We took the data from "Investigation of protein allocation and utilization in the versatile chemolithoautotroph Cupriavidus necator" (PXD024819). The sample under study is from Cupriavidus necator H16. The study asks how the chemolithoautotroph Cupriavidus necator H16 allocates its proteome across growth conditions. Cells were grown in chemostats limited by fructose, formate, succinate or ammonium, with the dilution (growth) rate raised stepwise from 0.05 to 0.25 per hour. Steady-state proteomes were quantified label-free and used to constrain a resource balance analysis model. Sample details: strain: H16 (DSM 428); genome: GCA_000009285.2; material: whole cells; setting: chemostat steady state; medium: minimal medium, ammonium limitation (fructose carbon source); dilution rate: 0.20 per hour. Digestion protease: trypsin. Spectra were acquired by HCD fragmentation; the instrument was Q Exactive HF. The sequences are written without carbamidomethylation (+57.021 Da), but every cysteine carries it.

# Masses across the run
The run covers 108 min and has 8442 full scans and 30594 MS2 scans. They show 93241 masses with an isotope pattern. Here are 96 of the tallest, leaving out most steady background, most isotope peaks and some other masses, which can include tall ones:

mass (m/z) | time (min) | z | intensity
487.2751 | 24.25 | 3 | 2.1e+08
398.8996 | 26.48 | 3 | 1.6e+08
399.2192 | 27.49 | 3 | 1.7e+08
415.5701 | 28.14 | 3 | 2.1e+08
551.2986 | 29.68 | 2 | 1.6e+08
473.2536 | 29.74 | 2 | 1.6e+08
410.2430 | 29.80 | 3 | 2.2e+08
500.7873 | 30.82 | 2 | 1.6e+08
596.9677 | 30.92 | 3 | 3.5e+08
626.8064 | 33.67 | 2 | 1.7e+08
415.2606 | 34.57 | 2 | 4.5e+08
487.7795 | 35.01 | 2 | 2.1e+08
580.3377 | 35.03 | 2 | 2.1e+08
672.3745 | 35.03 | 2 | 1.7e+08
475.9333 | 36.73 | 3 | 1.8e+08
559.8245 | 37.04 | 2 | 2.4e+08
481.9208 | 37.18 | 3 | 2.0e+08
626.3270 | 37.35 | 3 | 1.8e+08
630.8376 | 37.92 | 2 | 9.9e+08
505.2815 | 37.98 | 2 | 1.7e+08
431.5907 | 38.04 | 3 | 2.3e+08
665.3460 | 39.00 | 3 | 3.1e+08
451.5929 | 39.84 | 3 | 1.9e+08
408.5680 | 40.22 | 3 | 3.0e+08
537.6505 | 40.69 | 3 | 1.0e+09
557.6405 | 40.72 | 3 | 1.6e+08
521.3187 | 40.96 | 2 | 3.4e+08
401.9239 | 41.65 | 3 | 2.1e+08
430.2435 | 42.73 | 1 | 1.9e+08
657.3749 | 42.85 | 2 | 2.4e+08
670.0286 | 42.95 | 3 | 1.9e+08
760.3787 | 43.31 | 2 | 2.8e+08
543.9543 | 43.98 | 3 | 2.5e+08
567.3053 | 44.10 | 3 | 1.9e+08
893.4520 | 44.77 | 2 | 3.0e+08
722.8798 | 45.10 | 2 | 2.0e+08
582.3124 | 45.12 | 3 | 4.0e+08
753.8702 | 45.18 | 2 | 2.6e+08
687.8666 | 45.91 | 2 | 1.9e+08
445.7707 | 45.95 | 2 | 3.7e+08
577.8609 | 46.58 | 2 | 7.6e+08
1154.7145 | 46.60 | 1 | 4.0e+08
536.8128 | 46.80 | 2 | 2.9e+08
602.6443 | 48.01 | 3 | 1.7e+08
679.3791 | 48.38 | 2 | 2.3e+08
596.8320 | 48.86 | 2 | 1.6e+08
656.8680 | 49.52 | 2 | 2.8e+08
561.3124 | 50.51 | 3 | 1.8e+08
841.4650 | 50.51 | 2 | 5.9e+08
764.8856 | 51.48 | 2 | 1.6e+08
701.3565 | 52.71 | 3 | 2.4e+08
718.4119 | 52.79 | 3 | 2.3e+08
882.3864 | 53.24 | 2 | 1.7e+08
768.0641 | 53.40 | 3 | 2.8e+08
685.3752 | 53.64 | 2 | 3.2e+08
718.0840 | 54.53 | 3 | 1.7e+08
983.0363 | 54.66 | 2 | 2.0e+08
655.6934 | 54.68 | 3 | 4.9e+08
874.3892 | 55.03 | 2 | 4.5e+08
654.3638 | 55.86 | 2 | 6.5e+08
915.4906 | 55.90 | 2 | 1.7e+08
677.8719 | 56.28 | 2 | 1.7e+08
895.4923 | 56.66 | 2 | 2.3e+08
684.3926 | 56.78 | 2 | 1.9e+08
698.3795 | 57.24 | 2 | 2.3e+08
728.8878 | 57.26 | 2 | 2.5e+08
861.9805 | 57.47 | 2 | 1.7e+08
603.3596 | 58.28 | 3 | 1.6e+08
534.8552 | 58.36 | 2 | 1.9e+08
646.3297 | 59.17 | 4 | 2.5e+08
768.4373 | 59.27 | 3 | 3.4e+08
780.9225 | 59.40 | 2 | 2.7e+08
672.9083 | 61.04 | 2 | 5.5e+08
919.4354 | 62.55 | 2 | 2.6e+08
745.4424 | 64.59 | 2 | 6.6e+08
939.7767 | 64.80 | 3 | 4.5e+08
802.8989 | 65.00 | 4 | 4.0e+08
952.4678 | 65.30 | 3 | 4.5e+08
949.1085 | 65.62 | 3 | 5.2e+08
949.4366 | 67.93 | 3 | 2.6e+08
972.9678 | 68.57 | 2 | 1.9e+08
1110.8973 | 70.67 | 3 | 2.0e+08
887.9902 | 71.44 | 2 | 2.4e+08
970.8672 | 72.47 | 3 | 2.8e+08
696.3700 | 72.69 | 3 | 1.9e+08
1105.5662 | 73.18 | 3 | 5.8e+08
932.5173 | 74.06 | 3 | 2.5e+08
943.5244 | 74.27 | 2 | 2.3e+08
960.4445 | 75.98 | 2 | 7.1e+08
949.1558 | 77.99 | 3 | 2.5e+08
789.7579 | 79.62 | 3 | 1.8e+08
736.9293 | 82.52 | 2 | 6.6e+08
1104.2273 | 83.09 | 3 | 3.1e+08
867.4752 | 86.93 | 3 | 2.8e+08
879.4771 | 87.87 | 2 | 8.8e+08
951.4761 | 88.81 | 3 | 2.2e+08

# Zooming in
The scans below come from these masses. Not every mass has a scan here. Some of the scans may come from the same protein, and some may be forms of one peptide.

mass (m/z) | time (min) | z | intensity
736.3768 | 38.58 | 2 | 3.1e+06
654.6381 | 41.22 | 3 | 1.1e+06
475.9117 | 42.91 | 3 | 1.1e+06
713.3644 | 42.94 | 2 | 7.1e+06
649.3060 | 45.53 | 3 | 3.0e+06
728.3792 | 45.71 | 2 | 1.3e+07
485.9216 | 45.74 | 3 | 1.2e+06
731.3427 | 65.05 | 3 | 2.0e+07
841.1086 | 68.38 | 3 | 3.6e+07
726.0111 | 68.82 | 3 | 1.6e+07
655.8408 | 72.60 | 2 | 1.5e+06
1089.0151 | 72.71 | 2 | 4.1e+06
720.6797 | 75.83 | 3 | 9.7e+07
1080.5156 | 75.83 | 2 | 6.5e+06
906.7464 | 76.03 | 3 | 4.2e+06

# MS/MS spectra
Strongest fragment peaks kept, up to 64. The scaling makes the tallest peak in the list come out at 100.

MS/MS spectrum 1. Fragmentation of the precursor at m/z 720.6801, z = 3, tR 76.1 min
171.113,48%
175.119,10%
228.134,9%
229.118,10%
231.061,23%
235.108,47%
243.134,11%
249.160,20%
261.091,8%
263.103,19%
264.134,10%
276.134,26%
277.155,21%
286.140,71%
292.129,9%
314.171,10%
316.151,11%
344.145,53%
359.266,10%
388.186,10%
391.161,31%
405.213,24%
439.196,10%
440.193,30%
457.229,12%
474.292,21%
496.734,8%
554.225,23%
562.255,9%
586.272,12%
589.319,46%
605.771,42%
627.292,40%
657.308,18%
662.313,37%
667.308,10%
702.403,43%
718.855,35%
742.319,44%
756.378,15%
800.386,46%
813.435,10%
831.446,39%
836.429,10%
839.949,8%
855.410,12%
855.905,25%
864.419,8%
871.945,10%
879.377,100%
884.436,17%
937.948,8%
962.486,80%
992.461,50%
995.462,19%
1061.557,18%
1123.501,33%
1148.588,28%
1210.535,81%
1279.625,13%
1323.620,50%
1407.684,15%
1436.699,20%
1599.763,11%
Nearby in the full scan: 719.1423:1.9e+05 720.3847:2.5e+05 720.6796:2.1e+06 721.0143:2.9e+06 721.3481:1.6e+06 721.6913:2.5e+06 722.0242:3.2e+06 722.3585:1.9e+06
Proposed sequence: GIDFQYLLSMIHDSFMSR (99%)
From: Phosphoribulokinase, plasmid (cfxP, P19924)
Labelled peaks:
171.113,48% = b2
175.119,10% = y1
228.134,9% = unassigned
229.118,10% = ID internal
231.061,23% = unassigned
235.108,47% = SF internal
243.134,11% = unassigned
249.160,20% = YL-CO internal
261.091,8% = unassigned
263.103,19% = DF internal
264.134,10% = QY-CO internal
276.134,26% = FQ internal
277.155,21% = YL internal
286.140,71% = b3
292.129,9% = QY internal
314.171,10% = unassigned
316.151,11% = unassigned
344.145,53% = unassigned
359.266,10% = unassigned
388.186,10% = unassigned
391.161,31% = DFQ internal
405.213,24% = QYL internal
439.196,10% = FQY internal
440.193,30% = y7(2+)
457.229,12% = unassigned
474.292,21% = unassigned
496.734,8% = y8(2+)
554.225,23% = DFQY internal
562.255,9% = y9(2+)
586.272,12% = unassigned
589.319,46% = unassigned
605.771,42% = y10(2+)
627.292,40% = y5
657.308,18% = unassigned
662.313,37% = y11(2+)
667.308,10% = unassigned
702.403,43% = unassigned
718.855,35% = y12(2+)
742.319,44% = y6
756.378,15% = unassigned
800.386,46% = y13(2+)
813.435,10% = unassigned
831.446,39% = unassigned
836.429,10% = unassigned
839.949,8% = unassigned
855.410,12% = y14-H2O(2+)
855.905,25% = y14-NH3(2+)
864.419,8% = y14(2+)
871.945,10% = unassigned
879.377,100% = y7
884.436,17% = unassigned
937.948,8% = y15(2+)
962.486,80% = unassigned
992.461,50% = y8
995.462,19% = y16(2+)
1061.557,18% = unassigned
1123.501,33% = y9
1148.588,28% = unassigned
1210.535,81% = y10
1279.625,13% = unassigned
1323.620,50% = y11
1407.684,15% = unassigned
1436.699,20% = y12
1599.763,11% = y13

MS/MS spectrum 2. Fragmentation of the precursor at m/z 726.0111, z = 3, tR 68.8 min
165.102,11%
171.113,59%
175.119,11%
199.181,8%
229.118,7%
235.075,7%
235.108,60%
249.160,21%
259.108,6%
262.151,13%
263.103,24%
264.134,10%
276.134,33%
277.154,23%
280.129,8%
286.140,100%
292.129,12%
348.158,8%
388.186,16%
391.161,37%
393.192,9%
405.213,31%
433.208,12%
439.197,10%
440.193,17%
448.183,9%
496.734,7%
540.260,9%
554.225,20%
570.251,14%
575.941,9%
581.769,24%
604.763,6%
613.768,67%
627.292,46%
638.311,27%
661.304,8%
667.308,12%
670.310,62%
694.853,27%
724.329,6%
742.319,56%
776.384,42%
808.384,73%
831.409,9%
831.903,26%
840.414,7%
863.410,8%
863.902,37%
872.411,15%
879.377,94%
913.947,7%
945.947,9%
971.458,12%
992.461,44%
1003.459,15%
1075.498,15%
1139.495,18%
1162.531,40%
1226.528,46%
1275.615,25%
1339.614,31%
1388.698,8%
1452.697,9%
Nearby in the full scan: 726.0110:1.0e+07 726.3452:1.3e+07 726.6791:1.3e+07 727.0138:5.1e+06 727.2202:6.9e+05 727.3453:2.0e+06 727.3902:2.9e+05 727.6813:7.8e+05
Relative to scan 1, the neutral mass is about 15.99 Da heavier. The peaks in common include scan 1's b3, y1, y5, y6, y7, y7(2+), y8 and y8(2+). Shifted by that mass, divided by the ion's charge: scan 1's y9 to 1139.50, y9(2+) to 570.25, y10 to 1226.53, y10(2+) to 613.77, y11 to 1339.61.
Proposed sequence: GIDFQYLLSM(+15.99)IHDSFMSR (99%)
From: Phosphoribulokinase, plasmid (cfxP, P19924)
Labelled peaks:
165.102,11% = unassigned
171.113,59% = b2
175.119,11% = y1
199.181,8% = unassigned
229.118,7% = ID internal
235.075,7% = SM(+15.99) internal
235.108,60% = SF internal
249.160,21% = YL-CO internal
259.108,6% = unassigned
262.151,13% = y2
263.103,24% = DF internal
264.134,10% = QY-CO internal
276.134,33% = FQ internal
277.154,23% = YL internal
280.129,8% = unassigned
286.140,100% = b3
292.129,12% = QY internal
348.158,8% = LSM(+15.99) internal
388.186,16% = unassigned
391.161,37% = DFQ internal
393.192,9% = y3
405.213,31% = a4
433.208,12% = b4
439.197,10% = FQY internal
440.193,17% = y7(2+)
448.183,9% = unassigned
496.734,7% = y8(2+)
540.260,9% = y4
554.225,20% = DFQY internal
570.251,14% = y9(2+)
575.941,9% = unassigned
581.769,24% = y10-CH4SO(2+)
604.763,6% = y10-H2O(2+)
613.768,67% = y10(2+)
627.292,46% = y5
638.311,27% = y11-CH4SO(2+)
661.304,8% = y11-H2O(2+)
667.308,12% = unassigned
670.310,62% = y11(2+)
694.853,27% = unassigned
724.329,6% = b6
742.319,56% = y6
776.384,42% = y13-CH4SO(2+)
808.384,73% = y13(2+)
831.409,9% = unassigned
831.903,26% = unassigned
840.414,7% = y14-CH4SO(2+)
863.410,8% = y14-H2O(2+)
863.902,37% = y14-NH3(2+)
872.411,15% = y14(2+)
879.377,94% = y7
913.947,7% = y15-CH4SO(2+)
945.947,9% = y15(2+)
971.458,12% = y16-CH4SO(2+)
992.461,44% = y8
1003.459,15% = y16(2+)
1075.498,15% = y9-CH4SO
1139.495,18% = y9
1162.531,40% = y10-CH4SO
1226.528,46% = y10
1275.615,25% = y11-CH4SO
1339.614,31% = y11
1388.698,8% = y12-CH4SO
1452.697,9% = y12

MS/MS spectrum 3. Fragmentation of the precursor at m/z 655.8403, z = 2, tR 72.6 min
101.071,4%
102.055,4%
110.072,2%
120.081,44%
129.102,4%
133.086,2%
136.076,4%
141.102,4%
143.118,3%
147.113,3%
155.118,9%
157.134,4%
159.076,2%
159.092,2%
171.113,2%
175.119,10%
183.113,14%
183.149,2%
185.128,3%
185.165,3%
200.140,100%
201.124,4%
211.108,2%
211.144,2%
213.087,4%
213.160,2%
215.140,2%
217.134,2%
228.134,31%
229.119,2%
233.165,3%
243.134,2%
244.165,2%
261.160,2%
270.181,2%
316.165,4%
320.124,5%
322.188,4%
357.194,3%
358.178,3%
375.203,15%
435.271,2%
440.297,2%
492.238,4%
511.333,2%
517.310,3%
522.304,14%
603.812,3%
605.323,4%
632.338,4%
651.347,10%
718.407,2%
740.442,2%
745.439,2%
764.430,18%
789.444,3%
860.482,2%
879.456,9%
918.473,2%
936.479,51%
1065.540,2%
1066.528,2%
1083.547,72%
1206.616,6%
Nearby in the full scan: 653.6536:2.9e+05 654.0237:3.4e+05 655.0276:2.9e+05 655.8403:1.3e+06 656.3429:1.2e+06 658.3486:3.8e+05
Proposed sequence: NLFGDLESLFR (99%)
From: Phosphoribulokinase, plasmid (cfxP, P19924)
Labelled peaks:
101.071,4% = unassigned
102.055,4% = imm(E)
110.072,2% = unassigned
120.081,44% = imm(F)
129.102,4% = unassigned
133.086,2% = unassigned
136.076,4% = unassigned
141.102,4% = unassigned
143.118,3% = unassigned
147.113,3% = unassigned
155.118,9% = unassigned
157.134,4% = unassigned
159.076,2% = unassigned
159.092,2% = unassigned
171.113,2% = unassigned
175.119,10% = y1
183.113,14% = SL-H2O internal
183.149,2% = unassigned
185.128,3% = unassigned
185.165,3% = unassigned
200.140,100% = a2
201.124,4% = SL internal
211.108,2% = b2-NH3
211.144,2% = unassigned
213.087,4% = unassigned
213.160,2% = unassigned
215.140,2% = LE-CO internal
217.134,2% = unassigned
228.134,31% = b2
229.119,2% = DL internal
233.165,3% = LF-CO internal
243.134,2% = LE internal
244.165,2% = unassigned
261.160,2% = LF internal
270.181,2% = unassigned
316.165,4% = unassigned
320.124,5% = FGD internal
322.188,4% = y2
357.194,3% = b3-H2O
358.178,3% = b3-NH3
375.203,15% = b3
435.271,2% = y3
440.297,2% = unassigned
492.238,4% = unassigned
511.333,2% = unassigned
517.310,3% = unassigned
522.304,14% = y4
603.812,3% = unassigned
605.323,4% = unassigned
632.338,4% = unassigned
651.347,10% = y5
718.407,2% = unassigned
740.442,2% = unassigned
745.439,2% = unassigned
764.430,18% = y6
789.444,3% = unassigned
860.482,2% = unassigned
879.456,9% = y7
918.473,2% = y8-H2O
936.479,51% = y8
1065.540,2% = y9-H2O
1066.528,2% = y9-NH3
1083.547,72% = y9
1206.616,6% = unassigned

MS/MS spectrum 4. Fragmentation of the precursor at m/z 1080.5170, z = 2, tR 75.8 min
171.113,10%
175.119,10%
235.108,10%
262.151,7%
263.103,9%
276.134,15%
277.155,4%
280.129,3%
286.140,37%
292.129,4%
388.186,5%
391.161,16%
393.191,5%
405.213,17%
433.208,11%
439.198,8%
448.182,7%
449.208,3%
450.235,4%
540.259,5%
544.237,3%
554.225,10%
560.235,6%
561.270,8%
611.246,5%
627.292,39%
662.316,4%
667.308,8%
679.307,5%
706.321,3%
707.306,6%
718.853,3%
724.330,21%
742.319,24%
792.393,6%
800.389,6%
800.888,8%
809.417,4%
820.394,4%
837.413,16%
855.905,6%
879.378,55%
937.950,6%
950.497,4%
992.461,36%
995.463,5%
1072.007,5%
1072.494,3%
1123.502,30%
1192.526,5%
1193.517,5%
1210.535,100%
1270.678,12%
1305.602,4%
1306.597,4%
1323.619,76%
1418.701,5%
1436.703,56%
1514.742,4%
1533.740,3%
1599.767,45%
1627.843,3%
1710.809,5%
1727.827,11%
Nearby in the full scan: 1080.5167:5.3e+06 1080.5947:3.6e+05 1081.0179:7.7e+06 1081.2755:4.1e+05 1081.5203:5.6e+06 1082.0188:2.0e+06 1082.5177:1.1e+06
Same neutral mass as scan 1, in a different charge state and at about the same time. The peaks in common include scan 1's y11, y11(2+), y12, y12(2+), y13, y13(2+), y15(2+) and y16(2+).
Proposed sequence: GIDFQYLLSMIHDSFMSR (99%)
From: Phosphoribulokinase, plasmid (cfxP, P19924)
Labelled peaks:
171.113,10% = b2
175.119,10% = y1
235.108,10% = SF internal
262.151,7% = y2
263.103,9% = DF internal
276.134,15% = FQ internal
277.155,4% = YL internal
280.129,3% = unassigned
286.140,37% = b3
292.129,4% = QY internal
388.186,5% = unassigned
391.161,16% = DFQ internal
393.191,5% = y3
405.213,17% = a4
433.208,11% = b4
439.198,8% = FQY internal
448.182,7% = unassigned
449.208,3% = unassigned
450.235,4% = unassigned
540.259,5% = y4
544.237,3% = b5-NH3
554.225,10% = DFQY internal
560.235,6% = unassigned
561.270,8% = b5
611.246,5% = unassigned
627.292,39% = y5
662.316,4% = y11(2+)
667.308,8% = unassigned
679.307,5% = unassigned
706.321,3% = b6-H2O
707.306,6% = b6-NH3
718.853,3% = y12(2+)
724.330,21% = b6
742.319,24% = y6
792.393,6% = unassigned
800.389,6% = y13(2+)
800.888,8% = y13(2+) iso1
809.417,4% = a7
820.394,4% = b7-NH3
837.413,16% = b7
855.905,6% = y14-NH3(2+)
879.378,55% = y7
937.950,6% = y15(2+)
950.497,4% = b8
992.461,36% = y8
995.463,5% = y16(2+)
1072.007,5% = precursor-NH3(2+)
1072.494,3% = unassigned
1123.502,30% = y9
1192.526,5% = y10-H2O
1193.517,5% = y10-NH3
1210.535,100% = y10
1270.678,12% = unassigned
1305.602,4% = y11-H2O
1306.597,4% = y11-NH3
1323.619,76% = y11
1418.701,5% = b12
1436.703,56% = y12
1514.742,4% = unassigned
1533.740,3% = b13
1599.767,45% = y13
1627.843,3% = unassigned
1710.809,5% = y14-NH3
1727.827,11% = y14

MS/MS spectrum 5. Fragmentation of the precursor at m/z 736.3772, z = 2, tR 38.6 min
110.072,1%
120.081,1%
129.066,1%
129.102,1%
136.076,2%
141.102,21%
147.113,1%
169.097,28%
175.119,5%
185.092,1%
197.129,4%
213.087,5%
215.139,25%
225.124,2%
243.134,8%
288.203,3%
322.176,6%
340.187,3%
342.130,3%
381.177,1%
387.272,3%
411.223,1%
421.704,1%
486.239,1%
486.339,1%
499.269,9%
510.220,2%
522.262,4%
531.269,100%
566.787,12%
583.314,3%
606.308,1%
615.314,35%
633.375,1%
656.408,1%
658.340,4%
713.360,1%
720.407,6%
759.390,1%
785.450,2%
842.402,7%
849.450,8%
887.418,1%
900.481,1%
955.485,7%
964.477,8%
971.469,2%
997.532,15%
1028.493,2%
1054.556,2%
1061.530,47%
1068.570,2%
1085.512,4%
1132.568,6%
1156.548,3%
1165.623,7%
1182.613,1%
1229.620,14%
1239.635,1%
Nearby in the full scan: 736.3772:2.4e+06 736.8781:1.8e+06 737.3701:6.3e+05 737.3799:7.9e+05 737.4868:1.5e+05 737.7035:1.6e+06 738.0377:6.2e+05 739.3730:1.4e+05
Proposed sequence: EIPAPDESM(+15.99)VVIR (99%)
From: Phosphoribulokinase, plasmid (cfxP, P19924)
Labelled peaks:
110.072,1% = unassigned
120.081,1% = unassigned
129.066,1% = unassigned
129.102,1% = unassigned
136.076,2% = unassigned
141.102,21% = PA-CO internal
147.113,1% = unassigned
169.097,28% = PA internal
175.119,5% = y1
185.092,1% = PD-CO internal
197.129,4% = unassigned
213.087,5% = PD internal
215.139,25% = a2
225.124,2% = b2-H2O
243.134,8% = b2
288.203,3% = y2
322.176,6% = b3-H2O
340.187,3% = b3
342.130,3% = PDE internal
381.177,1% = PAPD internal
387.272,3% = y3
411.223,1% = b4
421.704,1% = unassigned
486.239,1% = unassigned
486.339,1% = y4
499.269,9% = y9-CH4SO(2+)
510.220,2% = PAPDE internal
522.262,4% = y9-H2O(2+)
531.269,100% = y9(2+)
566.787,12% = y10(2+)
583.314,3% = y11-CH4SO(2+)
606.308,1% = y11-H2O(2+)
615.314,35% = y11(2+)
633.375,1% = y5
656.408,1% = y6-CH4SO
658.340,4% = unassigned
713.360,1% = unassigned
720.407,6% = y6
759.390,1% = unassigned
785.450,2% = y7-CH4SO
842.402,7% = unassigned
849.450,8% = y7
887.418,1% = unassigned
900.481,1% = y8-CH4SO
955.485,7% = unassigned
964.477,8% = y8
971.469,2% = unassigned
997.532,15% = y9-CH4SO
1028.493,2% = unassigned
1054.556,2% = unassigned
1061.530,47% = y9
1068.570,2% = y10-CH4SO
1085.512,4% = unassigned
1132.568,6% = y10
1156.548,3% = unassigned
1165.623,7% = y11-CH4SO
1182.613,1% = unassigned
1229.620,14% = y11
1239.635,1% = unassigned
Probably mixed in: RGLEEGAELVAGGPDTPEGLDK, 3+, precursor 737.37. Ions: y1 147.11, y6 658.34, b7 713.36, y7 759.39, b8 842.40, b9 955.49, y9 971.47, y10 1028.49, b10 1054.56, y11 1085.51, y12 1156.55, b12 1182.61, b13 1239.64

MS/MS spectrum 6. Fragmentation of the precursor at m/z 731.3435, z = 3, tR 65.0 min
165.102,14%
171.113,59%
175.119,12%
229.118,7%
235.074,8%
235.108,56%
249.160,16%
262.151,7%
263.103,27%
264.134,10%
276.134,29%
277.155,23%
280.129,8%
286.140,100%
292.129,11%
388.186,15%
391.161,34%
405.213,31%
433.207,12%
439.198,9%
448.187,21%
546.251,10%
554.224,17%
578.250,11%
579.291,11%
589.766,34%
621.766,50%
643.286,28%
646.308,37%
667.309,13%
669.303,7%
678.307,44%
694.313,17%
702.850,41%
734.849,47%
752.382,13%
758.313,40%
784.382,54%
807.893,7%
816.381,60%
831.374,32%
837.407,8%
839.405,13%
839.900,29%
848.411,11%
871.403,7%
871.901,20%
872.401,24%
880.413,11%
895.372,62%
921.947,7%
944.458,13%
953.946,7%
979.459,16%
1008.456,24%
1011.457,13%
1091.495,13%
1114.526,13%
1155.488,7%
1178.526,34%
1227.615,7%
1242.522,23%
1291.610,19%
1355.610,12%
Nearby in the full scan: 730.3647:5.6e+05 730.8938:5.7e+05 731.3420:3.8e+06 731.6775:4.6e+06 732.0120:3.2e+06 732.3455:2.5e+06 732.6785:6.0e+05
Compared with scan 2, the neutral mass is about 16.00 Da heavier. Shared peaks include scan 2's b2, b3, b4, y1 and y2. Moved by the same mass, divided by the ion's charge: scan 2's y5 to 643.29, y6 to 758.31, y7 to 895.37, y7(2+) to 448.19, y8 to 1008.46.
Proposed sequence: GIDFQYLLSM(+15.99)IHDSFM(+15.99)SR (99%)
From: Phosphoribulokinase, plasmid (cfxP, P19924)
Labelled peaks:
165.102,14% = unassigned
171.113,59% = b2
175.119,12% = y1
229.118,7% = ID internal
235.074,8% = SM(+15.99) internal
235.108,56% = SF internal
249.160,16% = YL-CO internal
262.151,7% = y2
263.103,27% = DF internal
264.134,10% = QY-CO internal
276.134,29% = FQ internal
277.155,23% = YL internal
280.129,8% = unassigned
286.140,100% = b3
292.129,11% = QY internal
388.186,15% = unassigned
391.161,34% = DFQ internal
405.213,31% = a4
433.207,12% = b4
439.198,9% = FQY internal
448.187,21% = y7(2+)
546.251,10% = y9-CH4SO(2+)
554.224,17% = DFQY internal
578.250,11% = y9(2+)
579.291,11% = y5-CH4SO
589.766,34% = y10-CH4SO(2+)
621.766,50% = y10(2+)
643.286,28% = y5
646.308,37% = y11-CH4SO(2+)
667.309,13% = unassigned
669.303,7% = y11-H2O(2+)
678.307,44% = y11(2+)
694.313,17% = y6-CH4SO
702.850,41% = y12-CH4SO(2+)
734.849,47% = y12(2+)
752.382,13% = unassigned
758.313,40% = y6
784.382,54% = y13-CH4SO(2+)
807.893,7% = unassigned
816.381,60% = y13(2+)
831.374,32% = y7-CH4SO
837.407,8% = b7
839.405,13% = unassigned
839.900,29% = unassigned
848.411,11% = y14-CH4SO(2+)
871.403,7% = y14-H2O(2+)
871.901,20% = y14-NH3(2+)
872.401,24% = y14-NH3(2+) iso1
880.413,11% = y14(2+)
895.372,62% = y7
921.947,7% = y15-CH4SO(2+)
944.458,13% = y8-CH4SO
953.946,7% = y15(2+)
979.459,16% = y16-CH4SO(2+)
1008.456,24% = y8
1011.457,13% = y16(2+)
1091.495,13% = y9-CH4SO
1114.526,13% = unassigned
1155.488,7% = y9
1178.526,34% = y10-CH4SO
1227.615,7% = unassigned
1242.522,23% = y10
1291.610,19% = y11-CH4SO
1355.610,12% = y11

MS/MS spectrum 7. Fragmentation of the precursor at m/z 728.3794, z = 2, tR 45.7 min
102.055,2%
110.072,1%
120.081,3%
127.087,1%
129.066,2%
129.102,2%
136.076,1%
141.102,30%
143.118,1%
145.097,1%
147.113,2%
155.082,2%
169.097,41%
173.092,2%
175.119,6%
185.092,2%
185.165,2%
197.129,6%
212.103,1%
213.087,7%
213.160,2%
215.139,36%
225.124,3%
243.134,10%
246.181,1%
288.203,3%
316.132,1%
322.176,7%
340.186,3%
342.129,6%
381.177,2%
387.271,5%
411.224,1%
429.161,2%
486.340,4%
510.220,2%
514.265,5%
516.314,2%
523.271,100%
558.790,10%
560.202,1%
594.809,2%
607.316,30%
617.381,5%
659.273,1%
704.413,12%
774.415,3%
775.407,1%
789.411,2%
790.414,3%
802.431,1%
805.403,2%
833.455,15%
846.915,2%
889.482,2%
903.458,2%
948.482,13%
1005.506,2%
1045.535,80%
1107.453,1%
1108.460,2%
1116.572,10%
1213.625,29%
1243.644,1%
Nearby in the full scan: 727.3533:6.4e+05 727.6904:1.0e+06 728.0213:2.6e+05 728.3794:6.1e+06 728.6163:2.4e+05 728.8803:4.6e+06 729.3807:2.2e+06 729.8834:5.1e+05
Relative to scan 5, this peptide measures about 16.00 Da lighter. Recurring here: that scan's b2, b3, b4, y1, y2, y3 and y4. Shifted by that mass: scan 5's y5 to 617.38, y6 to 704.41, y7 to 833.46, y8 to 948.48, y9 to 1045.54.
Proposed sequence: EIPAPDESMVVIR (99%)
From: Phosphoribulokinase, plasmid (cfxP, P19924)
Labelled peaks:
102.055,2% = a1
110.072,1% = unassigned
120.081,3% = unassigned
127.087,1% = unassigned
129.066,2% = unassigned
129.102,2% = unassigned
136.076,1% = unassigned
141.102,30% = PA-CO internal
143.118,1% = unassigned
145.097,1% = unassigned
147.113,2% = unassigned
155.082,2% = unassigned
169.097,41% = PA internal
173.092,2% = unassigned
175.119,6% = y1
185.092,2% = PD-CO internal
185.165,2% = VI-CO internal
197.129,6% = unassigned
212.103,1% = unassigned
213.087,7% = PD internal
213.160,2% = VI internal
215.139,36% = a2
225.124,3% = b2-H2O
243.134,10% = b2
246.181,1% = unassigned
288.203,3% = y2
316.132,1% = unassigned
322.176,7% = b3-H2O
340.186,3% = b3
342.129,6% = PDE internal
381.177,2% = PAPD internal
387.271,5% = y3
411.224,1% = b4
429.161,2% = PDES internal
486.340,4% = y4
510.220,2% = PAPDE internal
514.265,5% = y9-H2O(2+)
516.314,2% = unassigned
523.271,100% = y9(2+)
558.790,10% = y10(2+)
560.202,1% = PDESM internal
594.809,2% = unassigned
607.316,30% = y11(2+)
617.381,5% = y5
659.273,1% = PDESMV internal
704.413,12% = y6
774.415,3% = unassigned
775.407,1% = unassigned
789.411,2% = unassigned
790.414,3% = unassigned
802.431,1% = unassigned
805.403,2% = unassigned
833.455,15% = y7
846.915,2% = unassigned
889.482,2% = unassigned
903.458,2% = unassigned
948.482,13% = y8
1005.506,2% = unassigned
1045.535,80% = y9
1107.453,1% = unassigned
1108.460,2% = unassigned
1116.572,10% = y10
1213.625,29% = y11
1243.644,1% = unassigned

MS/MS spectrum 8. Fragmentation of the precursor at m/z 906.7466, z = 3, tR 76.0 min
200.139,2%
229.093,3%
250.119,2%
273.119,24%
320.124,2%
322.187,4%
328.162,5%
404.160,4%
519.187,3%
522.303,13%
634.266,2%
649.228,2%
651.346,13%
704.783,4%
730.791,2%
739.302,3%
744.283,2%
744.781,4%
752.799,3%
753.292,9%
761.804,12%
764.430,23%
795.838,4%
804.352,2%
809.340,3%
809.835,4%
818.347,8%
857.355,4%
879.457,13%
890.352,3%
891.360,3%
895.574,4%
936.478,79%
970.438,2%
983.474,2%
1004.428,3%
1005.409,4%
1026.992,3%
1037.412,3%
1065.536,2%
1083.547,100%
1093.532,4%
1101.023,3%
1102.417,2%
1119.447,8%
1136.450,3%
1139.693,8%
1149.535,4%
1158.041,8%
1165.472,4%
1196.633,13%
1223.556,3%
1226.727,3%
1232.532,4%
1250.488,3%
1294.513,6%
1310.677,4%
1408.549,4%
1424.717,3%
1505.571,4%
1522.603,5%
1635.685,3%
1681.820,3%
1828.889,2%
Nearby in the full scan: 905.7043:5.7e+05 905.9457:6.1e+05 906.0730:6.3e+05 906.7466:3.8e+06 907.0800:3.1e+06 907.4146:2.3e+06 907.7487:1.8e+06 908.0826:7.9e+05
Against scan 3, the neutral mass is about 1407.55 Da heavier. Recurring here: that scan's y2, y4, y5, y6, y7, y8 and y9. Moved by the same mass: scan 3's b2 to 1635.69 (b15 here).
Proposed sequence: TGNMN(+0.98)FSHFGAENNLFGDLESLFR (95%)
From: Phosphoribulokinase, plasmid (cfxP, P19924)
Labelled peaks:
200.139,2% = unassigned
229.093,3% = NN internal
250.119,2% = unassigned
273.119,24% = b3
320.124,2% = FGD internal
322.187,4% = y2
328.162,5% = unassigned
404.160,4% = b4
519.187,3% = b5
522.303,13% = y4
634.266,2% = unassigned
649.228,2% = b6-NH3
651.346,13% = y5
704.783,4% = b13(2+)
730.791,2% = unassigned
739.302,3% = unassigned
744.283,2% = unassigned
744.781,4% = unassigned
752.799,3% = b14-H2O(2+)
753.292,9% = b7
761.804,12% = b14(2+)
764.430,23% = y6
795.838,4% = unassigned
804.352,2% = unassigned
809.340,3% = b15-H2O(2+)
809.835,4% = b15-NH3(2+)
818.347,8% = b15(2+)
857.355,4% = unassigned
879.457,13% = y7
890.352,3% = b8
891.360,3% = b8 iso1
895.574,4% = unassigned
936.478,79% = y8
970.438,2% = unassigned
983.474,2% = y17(2+)
1004.428,3% = unassigned
1005.409,4% = unassigned
1026.992,3% = y18(2+)
1037.412,3% = b9
1065.536,2% = y9-H2O
1083.547,100% = y9
1093.532,4% = unassigned
1101.023,3% = unassigned
1102.417,2% = unassigned
1119.447,8% = unassigned
1136.450,3% = unassigned
1139.693,8% = unassigned
1149.535,4% = y20-NH3(2+)
1158.041,8% = y20(2+)
1165.472,4% = b11
1196.633,13% = y10
1223.556,3% = y21(2+)
1226.727,3% = unassigned
1232.532,4% = unassigned
1250.488,3% = unassigned
1294.513,6% = b12
1310.677,4% = y11
1408.549,4% = b13
1424.717,3% = y12
1505.571,4% = b14-NH3
1522.603,5% = b14
1635.685,3% = b15
1681.820,3% = y15
1828.889,2% = y16

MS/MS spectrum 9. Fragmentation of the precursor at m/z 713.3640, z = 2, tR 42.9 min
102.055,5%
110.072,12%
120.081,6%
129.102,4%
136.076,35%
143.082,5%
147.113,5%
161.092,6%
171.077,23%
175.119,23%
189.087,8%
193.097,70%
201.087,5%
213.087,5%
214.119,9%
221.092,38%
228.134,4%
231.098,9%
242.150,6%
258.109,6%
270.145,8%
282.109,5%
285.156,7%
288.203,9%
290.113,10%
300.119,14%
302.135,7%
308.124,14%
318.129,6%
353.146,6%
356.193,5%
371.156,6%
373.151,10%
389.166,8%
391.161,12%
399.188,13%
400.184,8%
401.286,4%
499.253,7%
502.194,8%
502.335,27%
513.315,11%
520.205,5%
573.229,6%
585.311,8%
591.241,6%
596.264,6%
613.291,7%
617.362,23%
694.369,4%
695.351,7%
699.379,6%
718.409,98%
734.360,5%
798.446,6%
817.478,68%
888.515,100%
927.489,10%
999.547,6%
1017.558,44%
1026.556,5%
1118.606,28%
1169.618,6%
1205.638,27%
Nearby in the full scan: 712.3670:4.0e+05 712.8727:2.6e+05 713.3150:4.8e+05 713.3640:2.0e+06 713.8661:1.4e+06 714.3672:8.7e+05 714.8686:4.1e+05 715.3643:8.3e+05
Proposed sequence: GYSTEAVTDTILR (99%)
From: Phosphoribulokinase, plasmid (cfxP, P19924)
Labelled peaks:
102.055,5% = imm(E)
110.072,12% = unassigned
120.081,6% = unassigned
129.102,4% = unassigned
136.076,35% = imm(Y)
143.082,5% = unassigned
147.113,5% = unassigned
161.092,6% = ST-CO internal
171.077,23% = ST-H2O internal
175.119,23% = y1
189.087,8% = ST internal
193.097,70% = a2
201.087,5% = EA internal
213.087,5% = TE-H2O internal
214.119,9% = unassigned
221.092,38% = b2
228.134,4% = unassigned
231.098,9% = TE internal
242.150,6% = unassigned
258.109,6% = unassigned
270.145,8% = unassigned
282.109,5% = unassigned
285.156,7% = unassigned
288.203,9% = y2
290.113,10% = b3-H2O
300.119,14% = STE-H2O internal
302.135,7% = TEA internal
308.124,14% = b3
318.129,6% = STE internal
353.146,6% = unassigned
356.193,5% = unassigned
371.156,6% = unassigned
373.151,10% = unassigned
389.166,8% = STEA internal
391.161,12% = b4-H2O
399.188,13% = unassigned
400.184,8% = unassigned
401.286,4% = y3
499.253,7% = unassigned
502.194,8% = unassigned
502.335,27% = y4
513.315,11% = unassigned
520.205,5% = b5-H2O
573.229,6% = unassigned
585.311,8% = unassigned
591.241,6% = b6-H2O
596.264,6% = unassigned
613.291,7% = unassigned
617.362,23% = y5
694.369,4% = unassigned
695.351,7% = unassigned
699.379,6% = unassigned
718.409,98% = y6
734.360,5% = unassigned
798.446,6% = unassigned
817.478,68% = y7
888.515,100% = y8
927.489,10% = unassigned
999.547,6% = y9-H2O
1017.558,44% = y9
1026.556,5% = unassigned
1118.606,28% = y10
1169.618,6% = unassigned
1205.638,27% = y11

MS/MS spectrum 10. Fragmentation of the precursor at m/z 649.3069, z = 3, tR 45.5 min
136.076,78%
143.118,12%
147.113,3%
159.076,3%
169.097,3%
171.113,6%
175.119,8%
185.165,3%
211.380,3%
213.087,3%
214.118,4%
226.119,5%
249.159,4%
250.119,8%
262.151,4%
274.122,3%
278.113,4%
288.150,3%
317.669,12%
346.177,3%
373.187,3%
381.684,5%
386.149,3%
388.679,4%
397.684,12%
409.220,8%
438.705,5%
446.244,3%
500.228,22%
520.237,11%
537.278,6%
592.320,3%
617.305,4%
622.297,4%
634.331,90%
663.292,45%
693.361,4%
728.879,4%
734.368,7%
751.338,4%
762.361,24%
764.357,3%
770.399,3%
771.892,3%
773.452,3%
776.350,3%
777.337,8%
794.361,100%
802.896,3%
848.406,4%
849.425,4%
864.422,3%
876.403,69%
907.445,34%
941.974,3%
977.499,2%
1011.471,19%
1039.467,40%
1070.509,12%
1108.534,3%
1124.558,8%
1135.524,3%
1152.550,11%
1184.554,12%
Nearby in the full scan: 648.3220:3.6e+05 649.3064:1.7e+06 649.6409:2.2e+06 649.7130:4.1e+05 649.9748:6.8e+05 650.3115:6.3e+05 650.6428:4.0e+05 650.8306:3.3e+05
Proposed sequence: RMPDYVNYICPQFSR (99%)
From: Phosphoribulokinase, plasmid (cfxP, P19924)
Labelled peaks:
136.076,78% = imm(Y)
143.118,12% = unassigned
147.113,3% = unassigned
159.076,3% = unassigned
169.097,3% = unassigned
171.113,6% = unassigned
175.119,8% = y1
185.165,3% = unassigned
211.380,3% = unassigned
213.087,3% = PD internal
214.118,4% = VN internal
226.119,5% = PQ internal
249.159,4% = unassigned
250.119,8% = NY-CO internal
262.151,4% = y2
274.122,3% = IC internal
278.113,4% = NY internal
288.150,3% = b2
317.669,12% = y5(2+)
346.177,3% = unassigned
373.187,3% = PQF internal
381.684,5% = b6(2+)
386.149,3% = CPQ internal
388.679,4% = y6-H2O(2+)
397.684,12% = y6(2+)
409.220,8% = y3
438.705,5% = b7(2+)
446.244,3% = unassigned
500.228,22% = b4
520.237,11% = b8(2+)
537.278,6% = y4
592.320,3% = unassigned
617.305,4% = y5-NH3
622.297,4% = unassigned
634.331,90% = y5
663.292,45% = b5
693.361,4% = unassigned
728.879,4% = unassigned
734.368,7% = a6
751.338,4% = unassigned
762.361,24% = b6
764.357,3% = unassigned
770.399,3% = unassigned
771.892,3% = unassigned
773.452,3% = unassigned
776.350,3% = y6-H2O
777.337,8% = y6-NH3
794.361,100% = y6
802.896,3% = unassigned
848.406,4% = a7
849.425,4% = unassigned
864.422,3% = unassigned
876.403,69% = b7
907.445,34% = y7
941.974,3% = unassigned
977.499,2% = unassigned
1011.471,19% = a8
1039.467,40% = b8
1070.509,12% = y8
1108.534,3% = unassigned
1124.558,8% = a9
1135.524,3% = b9-NH3
1152.550,11% = b9
1184.554,12% = y9

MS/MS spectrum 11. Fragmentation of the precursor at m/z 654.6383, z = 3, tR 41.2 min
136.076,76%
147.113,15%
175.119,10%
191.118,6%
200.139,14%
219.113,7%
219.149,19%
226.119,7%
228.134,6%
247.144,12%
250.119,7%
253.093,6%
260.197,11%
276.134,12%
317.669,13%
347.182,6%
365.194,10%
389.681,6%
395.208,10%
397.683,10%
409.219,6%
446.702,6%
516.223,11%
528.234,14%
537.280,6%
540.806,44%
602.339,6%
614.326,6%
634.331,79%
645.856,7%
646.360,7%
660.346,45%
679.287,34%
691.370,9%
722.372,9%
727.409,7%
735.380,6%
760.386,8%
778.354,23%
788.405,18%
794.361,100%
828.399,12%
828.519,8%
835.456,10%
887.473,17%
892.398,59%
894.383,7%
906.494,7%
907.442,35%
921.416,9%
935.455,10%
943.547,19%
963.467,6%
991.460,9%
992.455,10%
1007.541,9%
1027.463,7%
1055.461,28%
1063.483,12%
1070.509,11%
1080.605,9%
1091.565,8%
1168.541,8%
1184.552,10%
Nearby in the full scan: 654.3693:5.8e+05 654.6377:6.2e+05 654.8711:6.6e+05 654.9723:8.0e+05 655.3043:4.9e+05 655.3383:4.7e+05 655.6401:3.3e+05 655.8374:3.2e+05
Relative to scan 10, this peptide measures about 15.99 Da heavier. The peaks in common include scan 10's y4, y5, y5(2+), y6, y6(2+), y7, y8 and y9. Shifted by that mass, divided by the ion's charge: that scan's b4 to 516.22, b5 to 679.29, b6 to 778.35, b6(2+) to 389.68, b7 to 892.40.
Proposed sequence: RM(+15.99)PDYVNYICPQFSR (99%)
From: Phosphoribulokinase, plasmid (cfxP, P19924)
Labelled peaks:
136.076,76% = imm(Y)
147.113,15% = unassigned
175.119,10% = y1
191.118,6% = unassigned
200.139,14% = unassigned
219.113,7% = unassigned
219.149,19% = unassigned
226.119,7% = PQ internal
228.134,6% = unassigned
247.144,12% = unassigned
250.119,7% = unassigned
253.093,6% = unassigned
260.197,11% = unassigned
276.134,12% = QF internal
317.669,13% = y5(2+)
347.182,6% = unassigned
365.194,10% = unassigned
389.681,6% = b6(2+)
395.208,10% = unassigned
397.683,10% = y6(2+)
409.219,6% = y3
446.702,6% = b7(2+)
516.223,11% = b4
528.234,14% = b8(2+)
537.280,6% = y4
540.806,44% = unassigned
602.339,6% = unassigned
614.326,6% = unassigned
634.331,79% = y5
645.856,7% = unassigned
646.360,7% = unassigned
660.346,45% = unassigned
679.287,34% = b5
691.370,9% = unassigned
722.372,9% = unassigned
727.409,7% = unassigned
735.380,6% = unassigned
760.386,8% = unassigned
778.354,23% = b6
788.405,18% = unassigned
794.361,100% = y6
828.399,12% = b7-CH4SO
828.519,8% = unassigned
835.456,10% = unassigned
887.473,17% = unassigned
892.398,59% = b7
894.383,7% = unassigned
906.494,7% = unassigned
907.442,35% = y7
921.416,9% = unassigned
935.455,10% = unassigned
943.547,19% = unassigned
963.467,6% = unassigned
991.460,9% = b8-CH4SO
992.455,10% = b8-CH4SO iso1
1007.541,9% = unassigned
1027.463,7% = a8
1055.461,28% = b8
1063.483,12% = unassigned
1070.509,11% = y8
1080.605,9% = unassigned
1091.565,8% = unassigned
1168.541,8% = b9
1184.552,10% = y9

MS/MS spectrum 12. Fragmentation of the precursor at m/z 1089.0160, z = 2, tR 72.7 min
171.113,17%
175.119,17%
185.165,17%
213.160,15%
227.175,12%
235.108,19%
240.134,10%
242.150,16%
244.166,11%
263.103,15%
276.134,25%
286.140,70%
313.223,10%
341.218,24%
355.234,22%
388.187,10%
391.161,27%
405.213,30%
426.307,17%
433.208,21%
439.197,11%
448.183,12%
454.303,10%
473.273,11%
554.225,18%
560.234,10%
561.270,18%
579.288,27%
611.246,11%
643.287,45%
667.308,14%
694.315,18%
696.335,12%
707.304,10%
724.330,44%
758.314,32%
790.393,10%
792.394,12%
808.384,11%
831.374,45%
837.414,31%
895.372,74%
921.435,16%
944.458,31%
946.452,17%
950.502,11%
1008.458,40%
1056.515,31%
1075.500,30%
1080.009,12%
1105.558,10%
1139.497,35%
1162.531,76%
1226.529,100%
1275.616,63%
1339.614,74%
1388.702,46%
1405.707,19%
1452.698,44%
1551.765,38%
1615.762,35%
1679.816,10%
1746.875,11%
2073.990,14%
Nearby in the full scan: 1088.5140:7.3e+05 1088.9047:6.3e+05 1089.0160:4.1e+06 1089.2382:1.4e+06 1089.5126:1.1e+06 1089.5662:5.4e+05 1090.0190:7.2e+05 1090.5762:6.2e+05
Proposed sequence: GIDFQYLLSMIHDSFM(+15.99)SR picked at isotope +1 (99%)
From: Phosphoribulokinase, plasmid (cfxP, P19924)
Labelled peaks:
171.113,17% = b2
175.119,17% = y1
185.165,17% = unassigned
213.160,15% = unassigned
227.175,12% = LL internal
235.108,19% = SF internal
240.134,10% = unassigned
242.150,16% = unassigned
244.166,11% = unassigned
263.103,15% = DF internal
276.134,25% = FQ internal
286.140,70% = b3
313.223,10% = unassigned
341.218,24% = unassigned
355.234,22% = unassigned
388.187,10% = unassigned
391.161,27% = DFQ internal
405.213,30% = a4
426.307,17% = unassigned
433.208,21% = b4
439.197,11% = FQY internal
448.183,12% = unassigned
454.303,10% = unassigned
473.273,11% = unassigned
554.225,18% = DFQY internal
560.234,10% = unassigned
561.270,18% = b5
579.288,27% = y5-CH4SO
611.246,11% = unassigned
643.287,45% = y5
667.308,14% = unassigned
694.315,18% = y6-CH4SO
696.335,12% = a6
707.304,10% = b6-NH3
724.330,44% = b6
758.314,32% = y6
790.393,10% = unassigned
792.394,12% = unassigned
808.384,11% = y13(2+)
831.374,45% = y7-CH4SO
837.414,31% = b7
895.372,74% = y7
921.435,16% = unassigned
944.458,31% = y8-CH4SO
946.452,17% = unassigned
950.502,11% = b8
1008.458,40% = y8
1056.515,31% = precursor-CH4SO(2+)
1075.500,30% = y9-CH4SO
1080.009,12% = precursor-NH3(2+)
1105.558,10% = unassigned
1139.497,35% = y9
1162.531,76% = y10-CH4SO
1226.529,100% = y10
1275.616,63% = y11-CH4SO
1339.614,74% = y11
1388.702,46% = y12-CH4SO
1405.707,19% = unassigned
1452.698,44% = y12
1551.765,38% = y13-CH4SO
1615.762,35% = y13
1679.816,10% = y14-CH4SO
1746.875,11% = unassigned
2073.990,14% = unassigned

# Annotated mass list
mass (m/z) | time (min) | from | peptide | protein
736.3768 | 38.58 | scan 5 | EIPAPDESM(+15.99)VVIR | cfxP
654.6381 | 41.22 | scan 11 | RM(+15.99)PDYVNYICPQFSR | cfxP
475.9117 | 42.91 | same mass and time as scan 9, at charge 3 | GYSTEAVTDTILR | cfxP
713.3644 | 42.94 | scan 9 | GYSTEAVTDTILR | cfxP
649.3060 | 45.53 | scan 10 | RMPDYVNYICPQFSR | cfxP
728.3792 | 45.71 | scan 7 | EIPAPDESMVVIR | cfxP
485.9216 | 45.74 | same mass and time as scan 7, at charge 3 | EIPAPDESMVVIR | cfxP
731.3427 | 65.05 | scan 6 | GIDFQYLLSM(+15.99)IHDSFM(+15.99)SR | cfxP
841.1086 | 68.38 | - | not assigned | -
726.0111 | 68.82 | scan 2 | GIDFQYLLSM(+15.99)IHDSFMSR | cfxP
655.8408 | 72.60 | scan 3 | NLFGDLESLFR | cfxP
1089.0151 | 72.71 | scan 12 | GIDFQYLLSMIHDSFM(+15.99)SR picked at isotope +1 | cfxP
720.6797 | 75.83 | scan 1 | GIDFQYLLSMIHDSFMSR | cfxP
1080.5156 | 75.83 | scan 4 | GIDFQYLLSMIHDSFMSR | cfxP
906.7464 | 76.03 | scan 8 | TGNMN(+0.98)FSHFGAENNLFGDLESLFR | cfxP

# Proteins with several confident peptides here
- Scans 1, 2, 3, 4, 5, 6, 7, 8, 9, 10, 11 and 12: 6 peptides of Phosphoribulokinase, plasmid (cfxP, P19924). These scans cover residues 62-85, 174-201, 222-234 and 240-257 of its 292 residues.